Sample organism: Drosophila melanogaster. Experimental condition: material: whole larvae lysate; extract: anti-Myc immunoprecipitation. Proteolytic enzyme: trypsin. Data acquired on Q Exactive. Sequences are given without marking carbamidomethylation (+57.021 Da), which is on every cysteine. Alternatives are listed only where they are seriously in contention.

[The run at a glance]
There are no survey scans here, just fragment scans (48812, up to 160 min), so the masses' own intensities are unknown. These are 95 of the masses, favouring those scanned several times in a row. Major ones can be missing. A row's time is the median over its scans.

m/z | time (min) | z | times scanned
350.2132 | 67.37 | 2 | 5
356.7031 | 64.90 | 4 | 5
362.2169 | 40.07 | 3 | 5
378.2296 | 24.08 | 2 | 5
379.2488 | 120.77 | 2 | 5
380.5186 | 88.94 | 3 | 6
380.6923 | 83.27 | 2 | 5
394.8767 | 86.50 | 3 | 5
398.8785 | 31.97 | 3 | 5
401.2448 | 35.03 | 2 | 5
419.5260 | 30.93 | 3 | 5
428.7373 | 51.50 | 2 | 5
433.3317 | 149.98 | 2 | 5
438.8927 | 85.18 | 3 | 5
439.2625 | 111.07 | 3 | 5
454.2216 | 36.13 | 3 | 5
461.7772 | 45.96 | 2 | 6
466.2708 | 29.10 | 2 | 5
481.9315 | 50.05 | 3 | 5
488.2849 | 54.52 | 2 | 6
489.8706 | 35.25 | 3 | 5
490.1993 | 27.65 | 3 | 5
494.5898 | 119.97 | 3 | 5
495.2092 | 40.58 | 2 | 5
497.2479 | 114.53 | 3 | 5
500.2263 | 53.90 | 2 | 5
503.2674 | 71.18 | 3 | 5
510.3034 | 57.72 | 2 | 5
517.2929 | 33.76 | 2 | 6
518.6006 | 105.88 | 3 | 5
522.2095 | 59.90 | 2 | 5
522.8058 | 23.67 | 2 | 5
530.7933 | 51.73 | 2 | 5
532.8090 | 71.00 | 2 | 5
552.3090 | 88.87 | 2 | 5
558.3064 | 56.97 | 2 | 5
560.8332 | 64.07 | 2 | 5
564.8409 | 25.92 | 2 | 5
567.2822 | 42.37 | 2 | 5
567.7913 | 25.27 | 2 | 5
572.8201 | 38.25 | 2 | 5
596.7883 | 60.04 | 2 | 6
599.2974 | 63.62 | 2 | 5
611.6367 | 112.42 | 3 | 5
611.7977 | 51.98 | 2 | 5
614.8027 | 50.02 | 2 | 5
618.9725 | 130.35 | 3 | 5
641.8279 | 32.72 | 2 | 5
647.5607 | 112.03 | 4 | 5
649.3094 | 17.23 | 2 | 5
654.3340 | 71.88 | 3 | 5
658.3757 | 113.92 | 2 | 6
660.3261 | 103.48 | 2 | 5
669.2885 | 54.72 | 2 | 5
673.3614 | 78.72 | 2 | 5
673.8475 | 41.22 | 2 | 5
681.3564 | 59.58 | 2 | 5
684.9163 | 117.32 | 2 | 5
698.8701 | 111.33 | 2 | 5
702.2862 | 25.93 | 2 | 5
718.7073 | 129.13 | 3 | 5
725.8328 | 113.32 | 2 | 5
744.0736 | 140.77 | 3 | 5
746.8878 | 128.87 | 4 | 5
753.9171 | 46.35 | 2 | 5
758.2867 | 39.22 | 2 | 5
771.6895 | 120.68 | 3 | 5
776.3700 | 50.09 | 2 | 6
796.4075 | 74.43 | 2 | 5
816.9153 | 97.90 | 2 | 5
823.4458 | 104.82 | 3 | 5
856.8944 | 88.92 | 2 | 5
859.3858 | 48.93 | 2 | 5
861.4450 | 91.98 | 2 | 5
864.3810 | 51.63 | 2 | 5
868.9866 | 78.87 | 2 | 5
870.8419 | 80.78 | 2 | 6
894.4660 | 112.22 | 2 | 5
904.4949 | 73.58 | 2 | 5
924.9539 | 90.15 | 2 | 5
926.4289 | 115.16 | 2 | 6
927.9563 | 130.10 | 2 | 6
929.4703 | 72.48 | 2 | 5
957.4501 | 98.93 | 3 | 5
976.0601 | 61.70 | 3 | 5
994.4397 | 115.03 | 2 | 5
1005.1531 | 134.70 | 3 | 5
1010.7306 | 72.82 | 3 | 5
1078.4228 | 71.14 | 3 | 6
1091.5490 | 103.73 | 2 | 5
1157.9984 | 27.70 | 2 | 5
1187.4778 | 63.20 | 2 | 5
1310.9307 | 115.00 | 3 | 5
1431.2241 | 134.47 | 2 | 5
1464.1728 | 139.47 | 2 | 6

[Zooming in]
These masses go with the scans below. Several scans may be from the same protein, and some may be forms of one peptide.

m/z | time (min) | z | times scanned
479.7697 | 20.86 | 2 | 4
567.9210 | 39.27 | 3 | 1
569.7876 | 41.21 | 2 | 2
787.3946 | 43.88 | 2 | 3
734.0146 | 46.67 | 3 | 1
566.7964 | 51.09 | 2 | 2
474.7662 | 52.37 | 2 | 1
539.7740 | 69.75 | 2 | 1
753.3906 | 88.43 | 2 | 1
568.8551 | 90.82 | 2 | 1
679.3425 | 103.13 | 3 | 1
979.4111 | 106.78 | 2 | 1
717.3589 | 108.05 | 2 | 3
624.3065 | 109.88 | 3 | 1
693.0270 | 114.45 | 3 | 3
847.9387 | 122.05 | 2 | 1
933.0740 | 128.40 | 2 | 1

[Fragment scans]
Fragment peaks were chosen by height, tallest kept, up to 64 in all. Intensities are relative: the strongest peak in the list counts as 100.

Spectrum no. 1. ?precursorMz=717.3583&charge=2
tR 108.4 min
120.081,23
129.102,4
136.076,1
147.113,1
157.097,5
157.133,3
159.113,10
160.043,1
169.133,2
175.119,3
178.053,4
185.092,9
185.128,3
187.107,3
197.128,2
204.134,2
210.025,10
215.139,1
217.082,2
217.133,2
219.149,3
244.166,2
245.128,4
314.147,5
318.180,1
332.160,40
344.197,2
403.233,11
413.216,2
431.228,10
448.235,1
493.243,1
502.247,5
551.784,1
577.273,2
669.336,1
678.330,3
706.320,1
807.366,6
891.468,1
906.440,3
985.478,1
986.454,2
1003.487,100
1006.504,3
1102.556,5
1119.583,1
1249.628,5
Annotated peaks: y1 (175.119), y3 (448.235), y4 (577.273), y5 (706.320), y6 (807.366), y7 (906.440), y8 (1003.487), y8++ (502.247), y9 (1102.556), y9++ (551.784), y10 (1249.628), b2 (185.092), b3 (332.160), b4 (431.228), y8-H2O (985.478), y8-NH3 (986.454), y8-H2O++ (493.243), b3-H2O (314.147), b4-H2O (413.216), a2 (157.097), a4 (403.233), internal VP-CO (169.133), internal VP (197.128), internal PF-CO (217.133), internal PF (245.128), internal PFV (344.197), imm. F (120.081)
Rank 1: SPFVPVTEELCR
Reliability: 0.99
Source protein: Salivary glue protein Sgs-5 (Sgs5, P07701)

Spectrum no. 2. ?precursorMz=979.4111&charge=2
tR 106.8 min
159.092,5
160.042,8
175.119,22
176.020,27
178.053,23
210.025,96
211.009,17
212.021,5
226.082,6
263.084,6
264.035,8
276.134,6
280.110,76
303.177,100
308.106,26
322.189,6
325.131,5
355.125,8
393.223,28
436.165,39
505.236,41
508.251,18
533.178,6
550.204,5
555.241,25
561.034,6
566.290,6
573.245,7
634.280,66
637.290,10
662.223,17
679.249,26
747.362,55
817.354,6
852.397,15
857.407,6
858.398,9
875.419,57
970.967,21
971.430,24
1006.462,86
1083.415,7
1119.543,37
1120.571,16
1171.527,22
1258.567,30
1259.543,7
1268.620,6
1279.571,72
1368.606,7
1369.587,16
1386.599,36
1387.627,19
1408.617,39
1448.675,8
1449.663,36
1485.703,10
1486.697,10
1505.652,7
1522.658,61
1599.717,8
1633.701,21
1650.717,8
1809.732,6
Annotated peaks: y1 (175.119), y2 (303.177), y4 (505.236), y5 (634.280), y6 (747.362), y7 (875.419), y8 (1006.462), y9 (1119.543), y10 (1279.571), y11 (1408.617), y12 (1522.658), y13 (1650.717), b2 (308.106), b3 (436.165), b4 (550.204), b5 (679.249), y7-H2O (857.407), y7-NH3 (858.398), y13-NH3 (1633.701), y13-NH3++ (817.354), b4-NH3 (533.178), b5-NH3 (662.223), a2 (280.110), internal FQ (276.134)
Rank 1: CFQNECLMQIESDQR
Reliability: 0.99
Source protein: Salivary glue protein Sgs-5 (Sgs5, P07701)

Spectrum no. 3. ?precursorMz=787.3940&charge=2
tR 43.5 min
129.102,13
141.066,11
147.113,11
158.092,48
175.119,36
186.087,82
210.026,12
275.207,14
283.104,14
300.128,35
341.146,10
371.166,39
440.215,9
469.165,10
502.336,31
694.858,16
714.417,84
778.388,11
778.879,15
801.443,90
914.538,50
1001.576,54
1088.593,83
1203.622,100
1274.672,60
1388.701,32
Annotated peaks: y1 (147.113), y2 (275.207), y4 (502.336), y6 (714.417), y7 (801.443), y8 (914.538), y9 (1001.576), y10 (1088.593), y11 (1203.622), y12 (1274.672), y13 (1388.701), y13++ (694.858), b2 (186.087), b3 (300.128), b4 (371.166), y1-H2O (129.102), b3-NH3 (283.104), b5-NH3 (469.165), a2 (158.092), precursor-H2O++ (778.388), precursor-NH3++ (778.879), internal PDQ (341.146), internal PDQV (440.215)
Rank 1: NANADSSLSPDQVKK
Reliability: 0.99
Source protein: Syndapin, isoform C (Synd, A0A0B4KH28)

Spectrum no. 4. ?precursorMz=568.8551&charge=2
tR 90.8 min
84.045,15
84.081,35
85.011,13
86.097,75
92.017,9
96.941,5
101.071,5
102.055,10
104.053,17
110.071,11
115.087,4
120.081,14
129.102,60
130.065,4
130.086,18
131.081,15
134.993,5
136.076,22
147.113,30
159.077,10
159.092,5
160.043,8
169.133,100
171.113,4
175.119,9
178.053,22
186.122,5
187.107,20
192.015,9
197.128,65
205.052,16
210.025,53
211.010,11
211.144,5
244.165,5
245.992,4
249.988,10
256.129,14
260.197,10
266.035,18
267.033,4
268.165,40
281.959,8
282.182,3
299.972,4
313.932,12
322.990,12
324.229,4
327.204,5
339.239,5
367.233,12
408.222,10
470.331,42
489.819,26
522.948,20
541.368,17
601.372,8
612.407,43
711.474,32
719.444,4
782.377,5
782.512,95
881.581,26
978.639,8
Annotated peaks: y1 (147.113), y2 (260.197), y4 (470.331), y5 (541.368), y6 (612.407), y7 (711.474), y8 (782.512), y9 (881.581), y10 (978.639), y10++ (489.819), b2 (159.077), b3 (256.129), y1-H2O (129.102), y1-NH3 (130.086), b5-H2O (408.222), a2 (131.081), internal APV (268.165), internal APL (282.182), internal PLI (324.229), internal PVAV (367.233), imm. K-NH3 (84.081), imm. L/I (86.097)
Rank 1: SAPVAVAAPLIK
Reliability: 0.99
Source protein: Ccp84Ae (Ccp84Ae, O97062)

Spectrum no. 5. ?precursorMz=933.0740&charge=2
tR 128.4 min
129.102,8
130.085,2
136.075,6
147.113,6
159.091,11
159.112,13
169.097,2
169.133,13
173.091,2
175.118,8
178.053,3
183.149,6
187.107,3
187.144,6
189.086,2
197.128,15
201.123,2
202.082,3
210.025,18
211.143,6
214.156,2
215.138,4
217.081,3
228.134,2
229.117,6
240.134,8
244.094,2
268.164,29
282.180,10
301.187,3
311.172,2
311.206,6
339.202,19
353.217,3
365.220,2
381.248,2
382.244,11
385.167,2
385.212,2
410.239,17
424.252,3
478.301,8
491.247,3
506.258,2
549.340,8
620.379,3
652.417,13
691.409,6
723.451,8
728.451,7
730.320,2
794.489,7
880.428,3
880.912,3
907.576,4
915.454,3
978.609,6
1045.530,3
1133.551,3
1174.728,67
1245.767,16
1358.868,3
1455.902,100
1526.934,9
Annotated peaks: y1 (175.118), y6 (652.417), y7 (723.451), y8 (794.489), y9 (907.576), y10 (978.609), y12 (1174.728), y13 (1245.767), y15 (1455.902), y15++ (728.451), y16 (1526.934), b3 (240.134), b4 (339.202), b5 (410.239), b7 (620.379), b8 (691.409), a4 (311.206), a5 (382.244), internal AP (169.097), internal PV-CO (169.133), internal PI-CO (183.149), internal PV (197.128), internal PI (211.143), internal APV (268.164), internal API (282.180), internal AAPA (311.172), internal APIA (353.217), internal PVAP (365.220), internal VAPI (381.248), internal PVAPI (478.301), internal PVAPIA (549.340)
Rank 1: AAPVAPIAPVALAAPAPIVR
Reliability: 0.99
Source protein: Ccp84Ae (Ccp84Ae, O97062)

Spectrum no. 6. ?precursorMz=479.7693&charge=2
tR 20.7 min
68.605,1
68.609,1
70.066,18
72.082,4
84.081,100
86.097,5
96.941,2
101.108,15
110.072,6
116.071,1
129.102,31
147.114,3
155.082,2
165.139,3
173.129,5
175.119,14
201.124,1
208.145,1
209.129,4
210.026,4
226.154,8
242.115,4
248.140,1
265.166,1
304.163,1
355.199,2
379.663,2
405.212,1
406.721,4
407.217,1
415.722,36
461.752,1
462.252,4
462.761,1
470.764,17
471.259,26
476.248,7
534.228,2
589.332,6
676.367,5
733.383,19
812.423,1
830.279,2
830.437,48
Annotated peaks: y1 (175.119), y2 (304.163), y3 (405.212), y4 (476.248), y5 (589.332), y6 (676.367), y7 (733.383), y8 (830.437), y8++ (415.722), b2 (226.154), y8-H2O (812.423), y8-H2O++ (406.721), y8-NH3++ (407.217), b2-H2O (208.145), b2-NH3 (209.129), b3-H2O (265.166), a1 (101.108), precursor-H2O++ (470.764), precursor-NH3++ (471.259), internal PG (155.082), internal SI-CO (173.129), internal SI (201.124), internal PGS (242.115), internal PGSI (355.199), imm. P (70.066), imm. K-NH3 (84.081), imm. L/I (86.097)
Rank 1: KPGSIATER
Reliability: 0.99
Source protein: Salivary glue protein Sgs-5 (Sgs5, P07701)

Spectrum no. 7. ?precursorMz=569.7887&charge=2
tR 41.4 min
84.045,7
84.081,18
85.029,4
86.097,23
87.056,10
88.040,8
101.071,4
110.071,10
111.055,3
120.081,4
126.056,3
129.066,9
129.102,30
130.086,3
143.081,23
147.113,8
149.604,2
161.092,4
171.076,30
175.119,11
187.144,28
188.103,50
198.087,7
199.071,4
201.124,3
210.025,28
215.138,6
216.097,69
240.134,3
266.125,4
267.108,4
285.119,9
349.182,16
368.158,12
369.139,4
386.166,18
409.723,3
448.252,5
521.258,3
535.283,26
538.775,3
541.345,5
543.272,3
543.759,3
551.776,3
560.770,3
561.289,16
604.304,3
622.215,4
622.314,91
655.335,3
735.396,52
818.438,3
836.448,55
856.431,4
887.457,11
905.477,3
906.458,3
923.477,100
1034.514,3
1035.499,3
Annotated peaks: y1 (175.119), y3 (349.182), y4 (448.252), y5 (535.283), y6 (622.314), y7 (735.396), y8 (836.448), y9 (923.477), b2 (216.097), y8-H2O (818.438), y8-H2O++ (409.723), y9-NH3 (906.458), b2-H2O (198.087), b2-NH3 (199.071), b3-H2O (285.119), b4-H2O (386.166), a1 (87.056), a2 (188.103), internal TL-CO (187.144), internal LS (201.124), internal TL (215.138), imm. L/I (86.097)
Rank 1: NTSTLSSVSSR
Reliability: 0.99
Source protein: Syndapin, isoform C (Synd, A0A0B4KH28)

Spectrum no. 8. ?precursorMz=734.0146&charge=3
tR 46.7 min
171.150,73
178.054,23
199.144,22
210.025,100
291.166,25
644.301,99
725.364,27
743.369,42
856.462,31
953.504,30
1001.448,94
Annotated peaks: y3 (291.166), y6 (644.301), y7 (743.369), y9 (953.504), y21++ (1001.448), b2 (199.144), y7-H2O (725.364), a2 (171.150)
Rank 1: VVDGKGTCGGDSGGPLVTHDGSK
Reliability: 0.90
Source protein: trypsin (Jon66Ci, Q9VSJ1)

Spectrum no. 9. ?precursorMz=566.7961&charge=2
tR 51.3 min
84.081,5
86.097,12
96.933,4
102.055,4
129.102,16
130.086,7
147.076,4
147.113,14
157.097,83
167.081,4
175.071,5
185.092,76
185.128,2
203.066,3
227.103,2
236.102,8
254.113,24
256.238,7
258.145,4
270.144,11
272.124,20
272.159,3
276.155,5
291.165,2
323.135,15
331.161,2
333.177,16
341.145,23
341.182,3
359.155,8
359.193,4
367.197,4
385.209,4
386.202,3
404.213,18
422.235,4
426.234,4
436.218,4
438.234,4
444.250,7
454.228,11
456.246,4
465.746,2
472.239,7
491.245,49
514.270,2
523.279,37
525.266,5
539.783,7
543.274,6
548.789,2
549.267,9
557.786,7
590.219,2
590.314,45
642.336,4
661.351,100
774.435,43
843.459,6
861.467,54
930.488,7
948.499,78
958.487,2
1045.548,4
Annotated peaks: y1 (147.113), y4 (491.245), y5 (590.314), y6 (661.351), y7 (774.435), b3 (359.155), b4 (472.239), b5 (543.274), y1-H2O (129.102), y1-NH3 (130.086), b3-H2O (341.145), b4-H2O (454.228), b5-H2O (525.266), a3 (331.161), precursor-H2O++ (557.786), imm. K-NH3 (84.081), imm. L/I (86.097), imm. E (102.055)
Rank 1: TEQLAVQESK
Reliability: 0.75

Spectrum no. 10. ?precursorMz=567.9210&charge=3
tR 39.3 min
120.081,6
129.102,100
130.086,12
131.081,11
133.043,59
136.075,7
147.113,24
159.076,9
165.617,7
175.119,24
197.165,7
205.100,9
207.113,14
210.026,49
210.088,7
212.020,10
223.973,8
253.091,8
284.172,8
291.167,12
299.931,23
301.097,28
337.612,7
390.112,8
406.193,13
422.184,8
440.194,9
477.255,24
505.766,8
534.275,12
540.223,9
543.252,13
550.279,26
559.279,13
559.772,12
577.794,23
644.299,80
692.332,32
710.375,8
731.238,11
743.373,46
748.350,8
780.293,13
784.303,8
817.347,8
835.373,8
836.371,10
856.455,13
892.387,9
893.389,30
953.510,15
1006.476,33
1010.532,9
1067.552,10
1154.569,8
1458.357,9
Relative to scan 8, the neutral mass is about 498.28 Da lighter. Shared peaks include scan 8's y3, y6, y7 and y9.
Annotated peaks: y1 (147.113), y3 (291.167), y4 (406.193), y5 (543.252), y6 (644.299), y7 (743.373), y8 (856.455), y9 (953.510), y9++ (477.255), y10 (1010.532), y10++ (505.766), y11 (1067.552), y11++ (534.275), y12 (1154.569), y12++ (577.794), y15++ (692.332), b2 (159.076), y1-H2O (129.102), y1-NH3 (130.086), b3-H2O (301.097), b9-H2O (731.238), a2 (131.081), internal HD (253.091), imm. C(cam) (133.043)
Rank 1: GTCGGDSGGPLVTHDGSK
Reliability: 0.99
Source protein: trypsin (Jon66Ci, Q9VSJ1)

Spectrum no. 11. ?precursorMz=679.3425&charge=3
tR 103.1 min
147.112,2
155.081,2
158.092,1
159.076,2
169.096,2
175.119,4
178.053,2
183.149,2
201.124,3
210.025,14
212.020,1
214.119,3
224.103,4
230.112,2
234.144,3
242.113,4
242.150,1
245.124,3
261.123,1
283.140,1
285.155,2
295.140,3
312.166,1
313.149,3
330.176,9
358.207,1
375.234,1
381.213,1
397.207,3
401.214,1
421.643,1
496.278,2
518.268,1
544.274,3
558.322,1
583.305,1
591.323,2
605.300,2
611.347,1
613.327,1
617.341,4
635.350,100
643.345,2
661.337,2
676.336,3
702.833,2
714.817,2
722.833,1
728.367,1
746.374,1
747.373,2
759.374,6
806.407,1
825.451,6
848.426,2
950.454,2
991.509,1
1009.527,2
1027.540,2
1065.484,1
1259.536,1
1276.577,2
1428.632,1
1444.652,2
Annotated peaks: y1 (175.119), y5 (518.268), y6 (605.300), y7 (676.336), y8 (747.373), y9 (848.426), y1-NH3 (158.092), b3-H2O (242.113), b4-H2O (313.149)
Rank 1: TSAAVAGAATATAAATAASAASNR picked at isotope +2
Reliability: 0.90
Source protein: Syndapin, isoform C (Synd, A0A0B4KH28)

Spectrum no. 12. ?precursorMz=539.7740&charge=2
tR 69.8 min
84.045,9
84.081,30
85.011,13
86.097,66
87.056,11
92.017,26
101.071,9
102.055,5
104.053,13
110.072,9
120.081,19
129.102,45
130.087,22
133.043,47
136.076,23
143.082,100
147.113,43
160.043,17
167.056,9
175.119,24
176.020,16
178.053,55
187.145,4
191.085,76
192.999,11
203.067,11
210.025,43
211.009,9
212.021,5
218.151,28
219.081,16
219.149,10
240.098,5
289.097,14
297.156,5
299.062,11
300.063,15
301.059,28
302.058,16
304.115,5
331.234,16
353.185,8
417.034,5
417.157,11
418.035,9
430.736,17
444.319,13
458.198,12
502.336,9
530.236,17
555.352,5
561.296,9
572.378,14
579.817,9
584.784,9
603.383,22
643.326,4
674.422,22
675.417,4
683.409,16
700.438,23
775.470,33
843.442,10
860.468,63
Annotated peaks: y1 (147.113), y2 (218.151), y3 (331.234), y4 (444.319), y5 (572.378), y6 (700.438), y7 (860.468), y7++ (430.736), b2 (219.081), y1-H2O (129.102), y1-NH3 (130.087), y5-NH3 (555.352), y6-NH3 (683.409), y7-NH3 (843.442), a2 (191.085), internal CQQ (417.157), internal CQQL (530.236), imm. Q-NH3 (84.045), imm. K-NH3 (84.081), imm. L/I (86.097), imm. Q (101.071), imm. M (104.053), imm. C(cam) (133.043)
Rank 1: SMCQQLLAK
Reliability: 0.99
Source protein: G protein-coupled receptor kinase 2 (Gprk2, P32866)

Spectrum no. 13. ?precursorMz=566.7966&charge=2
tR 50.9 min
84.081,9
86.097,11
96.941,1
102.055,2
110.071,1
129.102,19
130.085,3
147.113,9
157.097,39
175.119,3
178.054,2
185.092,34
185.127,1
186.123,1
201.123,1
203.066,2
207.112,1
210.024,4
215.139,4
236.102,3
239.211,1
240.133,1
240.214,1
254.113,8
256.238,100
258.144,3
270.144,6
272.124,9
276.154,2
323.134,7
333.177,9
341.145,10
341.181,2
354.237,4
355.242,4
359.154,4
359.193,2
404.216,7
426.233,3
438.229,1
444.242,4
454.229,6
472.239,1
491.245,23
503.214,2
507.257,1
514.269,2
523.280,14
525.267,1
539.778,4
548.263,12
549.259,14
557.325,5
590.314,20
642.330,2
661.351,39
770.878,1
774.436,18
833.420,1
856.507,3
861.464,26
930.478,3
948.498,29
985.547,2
Annotated peaks: y1 (147.113), y4 (491.245), y5 (590.314), y6 (661.351), y7 (774.436), b3 (359.154), b4 (472.239), y1-H2O (129.102), y1-NH3 (130.085), b3-H2O (341.145), b4-H2O (454.229), b5-H2O (525.267), a4 (444.242), imm. K-NH3 (84.081), imm. L/I (86.097), imm. E (102.055)
Rank 1: TEQLAVQESK
Reliability: 0.75

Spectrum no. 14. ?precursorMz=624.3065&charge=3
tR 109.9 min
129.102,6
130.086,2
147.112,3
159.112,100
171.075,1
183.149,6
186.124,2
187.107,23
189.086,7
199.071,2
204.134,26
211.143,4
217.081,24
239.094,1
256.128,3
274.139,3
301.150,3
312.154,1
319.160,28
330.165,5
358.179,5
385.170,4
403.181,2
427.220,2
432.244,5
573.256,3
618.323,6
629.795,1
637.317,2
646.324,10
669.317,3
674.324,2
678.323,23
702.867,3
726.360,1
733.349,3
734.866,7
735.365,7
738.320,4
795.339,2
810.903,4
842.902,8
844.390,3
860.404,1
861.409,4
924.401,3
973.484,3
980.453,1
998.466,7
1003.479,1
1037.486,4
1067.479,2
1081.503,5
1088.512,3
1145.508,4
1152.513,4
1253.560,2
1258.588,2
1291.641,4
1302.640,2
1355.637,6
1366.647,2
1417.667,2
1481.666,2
Annotated peaks: none made
Rank 1: unassigned

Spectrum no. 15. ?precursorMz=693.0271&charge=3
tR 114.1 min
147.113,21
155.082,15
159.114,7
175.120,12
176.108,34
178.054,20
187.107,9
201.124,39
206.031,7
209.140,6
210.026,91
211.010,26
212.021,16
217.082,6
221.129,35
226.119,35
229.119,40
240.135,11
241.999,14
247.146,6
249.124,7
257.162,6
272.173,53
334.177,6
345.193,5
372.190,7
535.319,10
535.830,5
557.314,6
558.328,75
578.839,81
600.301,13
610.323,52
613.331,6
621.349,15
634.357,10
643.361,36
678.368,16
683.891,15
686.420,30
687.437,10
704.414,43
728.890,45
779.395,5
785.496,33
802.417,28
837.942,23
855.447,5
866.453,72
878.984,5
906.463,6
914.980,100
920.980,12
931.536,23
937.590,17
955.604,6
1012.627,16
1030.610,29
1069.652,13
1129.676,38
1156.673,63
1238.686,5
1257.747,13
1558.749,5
Annotated peaks: y1 (175.120), y2 (272.173), y4 (557.314), y10++ (621.349), y11++ (678.368), y12++ (728.890), y13++ (802.417), y14++ (837.942), y15++ (866.453), y16++ (914.980), y16+++ (610.323), b2 (249.124), y7-NH3 (855.447), y16-NH3++ (906.463), a2 (221.129), internal PGA (226.119)
Rank 1: FTPGAFTNQIQPAFREPR
Reliability: 0.99
Source protein: Small ribosomal subunit protein uS2 (sta, P38979)

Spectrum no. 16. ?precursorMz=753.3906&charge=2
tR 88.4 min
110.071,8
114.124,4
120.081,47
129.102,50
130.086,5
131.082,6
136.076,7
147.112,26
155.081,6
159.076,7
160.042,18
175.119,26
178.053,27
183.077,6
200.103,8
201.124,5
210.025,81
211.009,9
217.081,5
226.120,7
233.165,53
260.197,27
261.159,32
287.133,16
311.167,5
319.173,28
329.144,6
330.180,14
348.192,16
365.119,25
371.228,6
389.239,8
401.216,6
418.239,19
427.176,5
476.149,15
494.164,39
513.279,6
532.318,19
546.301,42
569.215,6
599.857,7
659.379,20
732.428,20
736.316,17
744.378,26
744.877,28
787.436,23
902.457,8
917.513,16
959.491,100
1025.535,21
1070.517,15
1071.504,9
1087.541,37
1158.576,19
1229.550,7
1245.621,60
Annotated peaks: y1 (175.119), y3 (319.173), y4 (418.239), y6 (546.301), y7 (659.379), y8 (787.436), y9 (902.457), y10 (959.491), y11 (1087.541), y12 (1158.576), y13 (1245.621), b2 (261.159), b3 (348.192), b3-H2O (330.180), b4-H2O (401.216), b11-H2O (1070.517), b11-NH3 (1071.504), a2 (233.165), precursor-H2O++ (744.378), precursor-NH3++ (744.877), internal SA-CO (131.082), internal SA (159.076), internal AQ (200.103), internal LS (201.124), internal SAQ (287.133), imm. F (120.081)
Rank 1: FLSAQGDQLGAVGSR
Reliability: 0.99
Source protein: GM14617p (Mccc1, Q9V9T5)

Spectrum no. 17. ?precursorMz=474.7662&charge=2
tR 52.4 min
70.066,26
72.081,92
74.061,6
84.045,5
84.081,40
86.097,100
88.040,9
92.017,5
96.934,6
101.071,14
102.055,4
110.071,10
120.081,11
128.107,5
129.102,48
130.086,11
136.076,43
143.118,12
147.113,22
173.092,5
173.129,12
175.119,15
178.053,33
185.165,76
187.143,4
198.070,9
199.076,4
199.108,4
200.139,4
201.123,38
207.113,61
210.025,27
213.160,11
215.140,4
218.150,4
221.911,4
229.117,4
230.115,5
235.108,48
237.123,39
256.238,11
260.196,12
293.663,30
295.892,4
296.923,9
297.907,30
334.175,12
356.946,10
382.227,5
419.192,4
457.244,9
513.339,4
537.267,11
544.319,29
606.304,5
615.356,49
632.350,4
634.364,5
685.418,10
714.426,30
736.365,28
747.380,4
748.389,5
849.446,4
Annotated peaks: y1 (175.119), y5 (544.319), y6 (615.356), y7 (714.426), b2 (235.108), b3 (334.175), a2 (207.113), imm. V (72.081), imm. Q-NH3 (84.045), imm. L/I (86.097), imm. Q (101.071), imm. Y (136.076)
Rank 1: AYVAGQIAR
Reliability: 0.45
Source protein: 28S rRNA (uridine-N(3))-methyltransferase (ptch, A1Z830), if the peptide is right

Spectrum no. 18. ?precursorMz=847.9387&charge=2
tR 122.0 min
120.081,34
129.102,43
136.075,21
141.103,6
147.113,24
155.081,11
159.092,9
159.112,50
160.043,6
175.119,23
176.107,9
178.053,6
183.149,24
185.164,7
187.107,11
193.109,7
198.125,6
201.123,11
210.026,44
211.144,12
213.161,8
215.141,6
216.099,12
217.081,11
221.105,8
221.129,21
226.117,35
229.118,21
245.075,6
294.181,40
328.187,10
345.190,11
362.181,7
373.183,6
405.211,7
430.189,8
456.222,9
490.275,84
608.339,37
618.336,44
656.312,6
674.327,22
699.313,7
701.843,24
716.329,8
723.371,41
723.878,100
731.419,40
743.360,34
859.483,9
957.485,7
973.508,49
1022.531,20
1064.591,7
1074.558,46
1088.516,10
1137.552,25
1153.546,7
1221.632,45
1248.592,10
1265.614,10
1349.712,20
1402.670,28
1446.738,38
Annotated peaks: y1 (175.119), y4 (490.275), y5 (618.336), y6 (731.419), y7 (859.483), y8 (973.508), y9 (1074.558), y10 (1221.632), y12 (1349.712), y13 (1446.738), y13++ (723.878), b5-H2O (456.222), a2 (221.129), internal PG (155.081), internal QP-CO (198.125), internal TN (216.099), internal QP (226.117), internal PGAF (373.183), imm. F (120.081)
Rank 1: FTPGAFTNQIQPAFR
Reliability: 0.99
Source protein: Small ribosomal subunit protein uS2 (sta, P38979)

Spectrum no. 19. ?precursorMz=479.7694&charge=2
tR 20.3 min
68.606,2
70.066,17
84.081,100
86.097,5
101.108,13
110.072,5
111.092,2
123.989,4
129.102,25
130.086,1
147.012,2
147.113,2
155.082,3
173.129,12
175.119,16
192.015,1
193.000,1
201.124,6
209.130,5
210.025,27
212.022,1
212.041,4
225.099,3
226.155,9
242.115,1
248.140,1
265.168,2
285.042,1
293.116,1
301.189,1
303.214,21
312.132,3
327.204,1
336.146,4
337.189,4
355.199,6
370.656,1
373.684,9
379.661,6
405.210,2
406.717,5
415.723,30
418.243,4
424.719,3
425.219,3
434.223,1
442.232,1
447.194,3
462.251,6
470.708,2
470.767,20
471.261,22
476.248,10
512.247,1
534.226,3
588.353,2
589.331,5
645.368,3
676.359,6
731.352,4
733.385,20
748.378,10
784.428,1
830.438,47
Same precursor as scan 6 and at about the same time. Recurring here: scan 6's y1, y3, y4, y5, y6, y7, y8 and y8++.
Annotated peaks: y1 (175.119), y3 (405.210), y4 (476.248), y5 (589.331), y6 (676.359), y7 (733.385), y8 (830.438), y8++ (415.723), b2 (226.155), b8 (784.428), y8-H2O++ (406.717), b2-NH3 (209.130), b3-H2O (265.168), a1 (101.108), precursor-H2O++ (470.767), precursor-NH3++ (471.261), internal PG (155.082), internal SI-CO (173.129), internal SI (201.124), internal PGS (242.115), internal PGSI (355.199), imm. P (70.066), imm. K-NH3 (84.081), imm. L/I (86.097)
Rank 1: KPGSIATER
Reliability: 0.99
Source protein: Salivary glue protein Sgs-5 (Sgs5, P07701)

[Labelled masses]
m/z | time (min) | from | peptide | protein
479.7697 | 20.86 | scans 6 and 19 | KPGSIATER | Sgs5
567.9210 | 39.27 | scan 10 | GTCGGDSGGPLVTHDGSK | Jon66Ci
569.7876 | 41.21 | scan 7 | NTSTLSSVSSR | Synd
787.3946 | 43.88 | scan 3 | NANADSSLSPDQVKK | Synd
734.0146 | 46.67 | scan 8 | VVDGKGTCGGDSGGPLVTHDGSK | Jon66Ci
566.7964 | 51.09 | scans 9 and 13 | TEQLAVQESK (uncertain) | -
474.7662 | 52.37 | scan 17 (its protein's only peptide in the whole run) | AYVAGQIAR (only a guess) | ptch, if the peptide is right (rests on one peptide)
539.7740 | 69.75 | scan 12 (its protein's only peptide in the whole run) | SMCQQLLAK | Gprk2 (rests on one peptide)
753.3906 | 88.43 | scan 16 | FLSAQGDQLGAVGSR | Mccc1
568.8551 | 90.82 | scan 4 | SAPVAVAAPLIK | Ccp84Ae
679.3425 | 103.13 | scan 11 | TSAAVAGAATATAAATAASAASNR picked at isotope +2 | Synd
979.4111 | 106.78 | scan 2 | CFQNECLMQIESDQR | Sgs5
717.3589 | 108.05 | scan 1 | SPFVPVTEELCR | Sgs5
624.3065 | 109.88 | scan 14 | not assigned | -
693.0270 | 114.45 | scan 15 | FTPGAFTNQIQPAFREPR | sta
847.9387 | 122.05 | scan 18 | FTPGAFTNQIQPAFR | sta
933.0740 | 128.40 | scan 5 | AAPVAPIAPVALAAPAPIVR | Ccp84Ae

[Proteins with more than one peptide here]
- Scans 1, 2, 6 and 19: 3 peptides of Salivary glue protein Sgs-5 (Sgs5, P07701). These scans cover residues 69-83, 89-100 and 128-136 of its 163 residues.
- Scans 3, 7 and 11: 3 peptides of Syndapin, isoform C (Synd, A0A0B4KH28). These scans cover residues 173-187, 349-359 and 380-403 of its 495 residues.
- Scans 4 and 5: 2 peptides of Ccp84Ae (Ccp84Ae, O97062). These scans cover residues 131-162 of its 208 residues.
- Scans 8 and 10: 2 peptides of trypsin (Jon66Ci, Q9VSJ1). These scans cover residues 198-220 of its 260 residues.
- Scans 15 and 18: 2 peptides of Small ribosomal subunit protein uS2 (sta, P38979). These scans cover residues 103-120 of its 270 residues.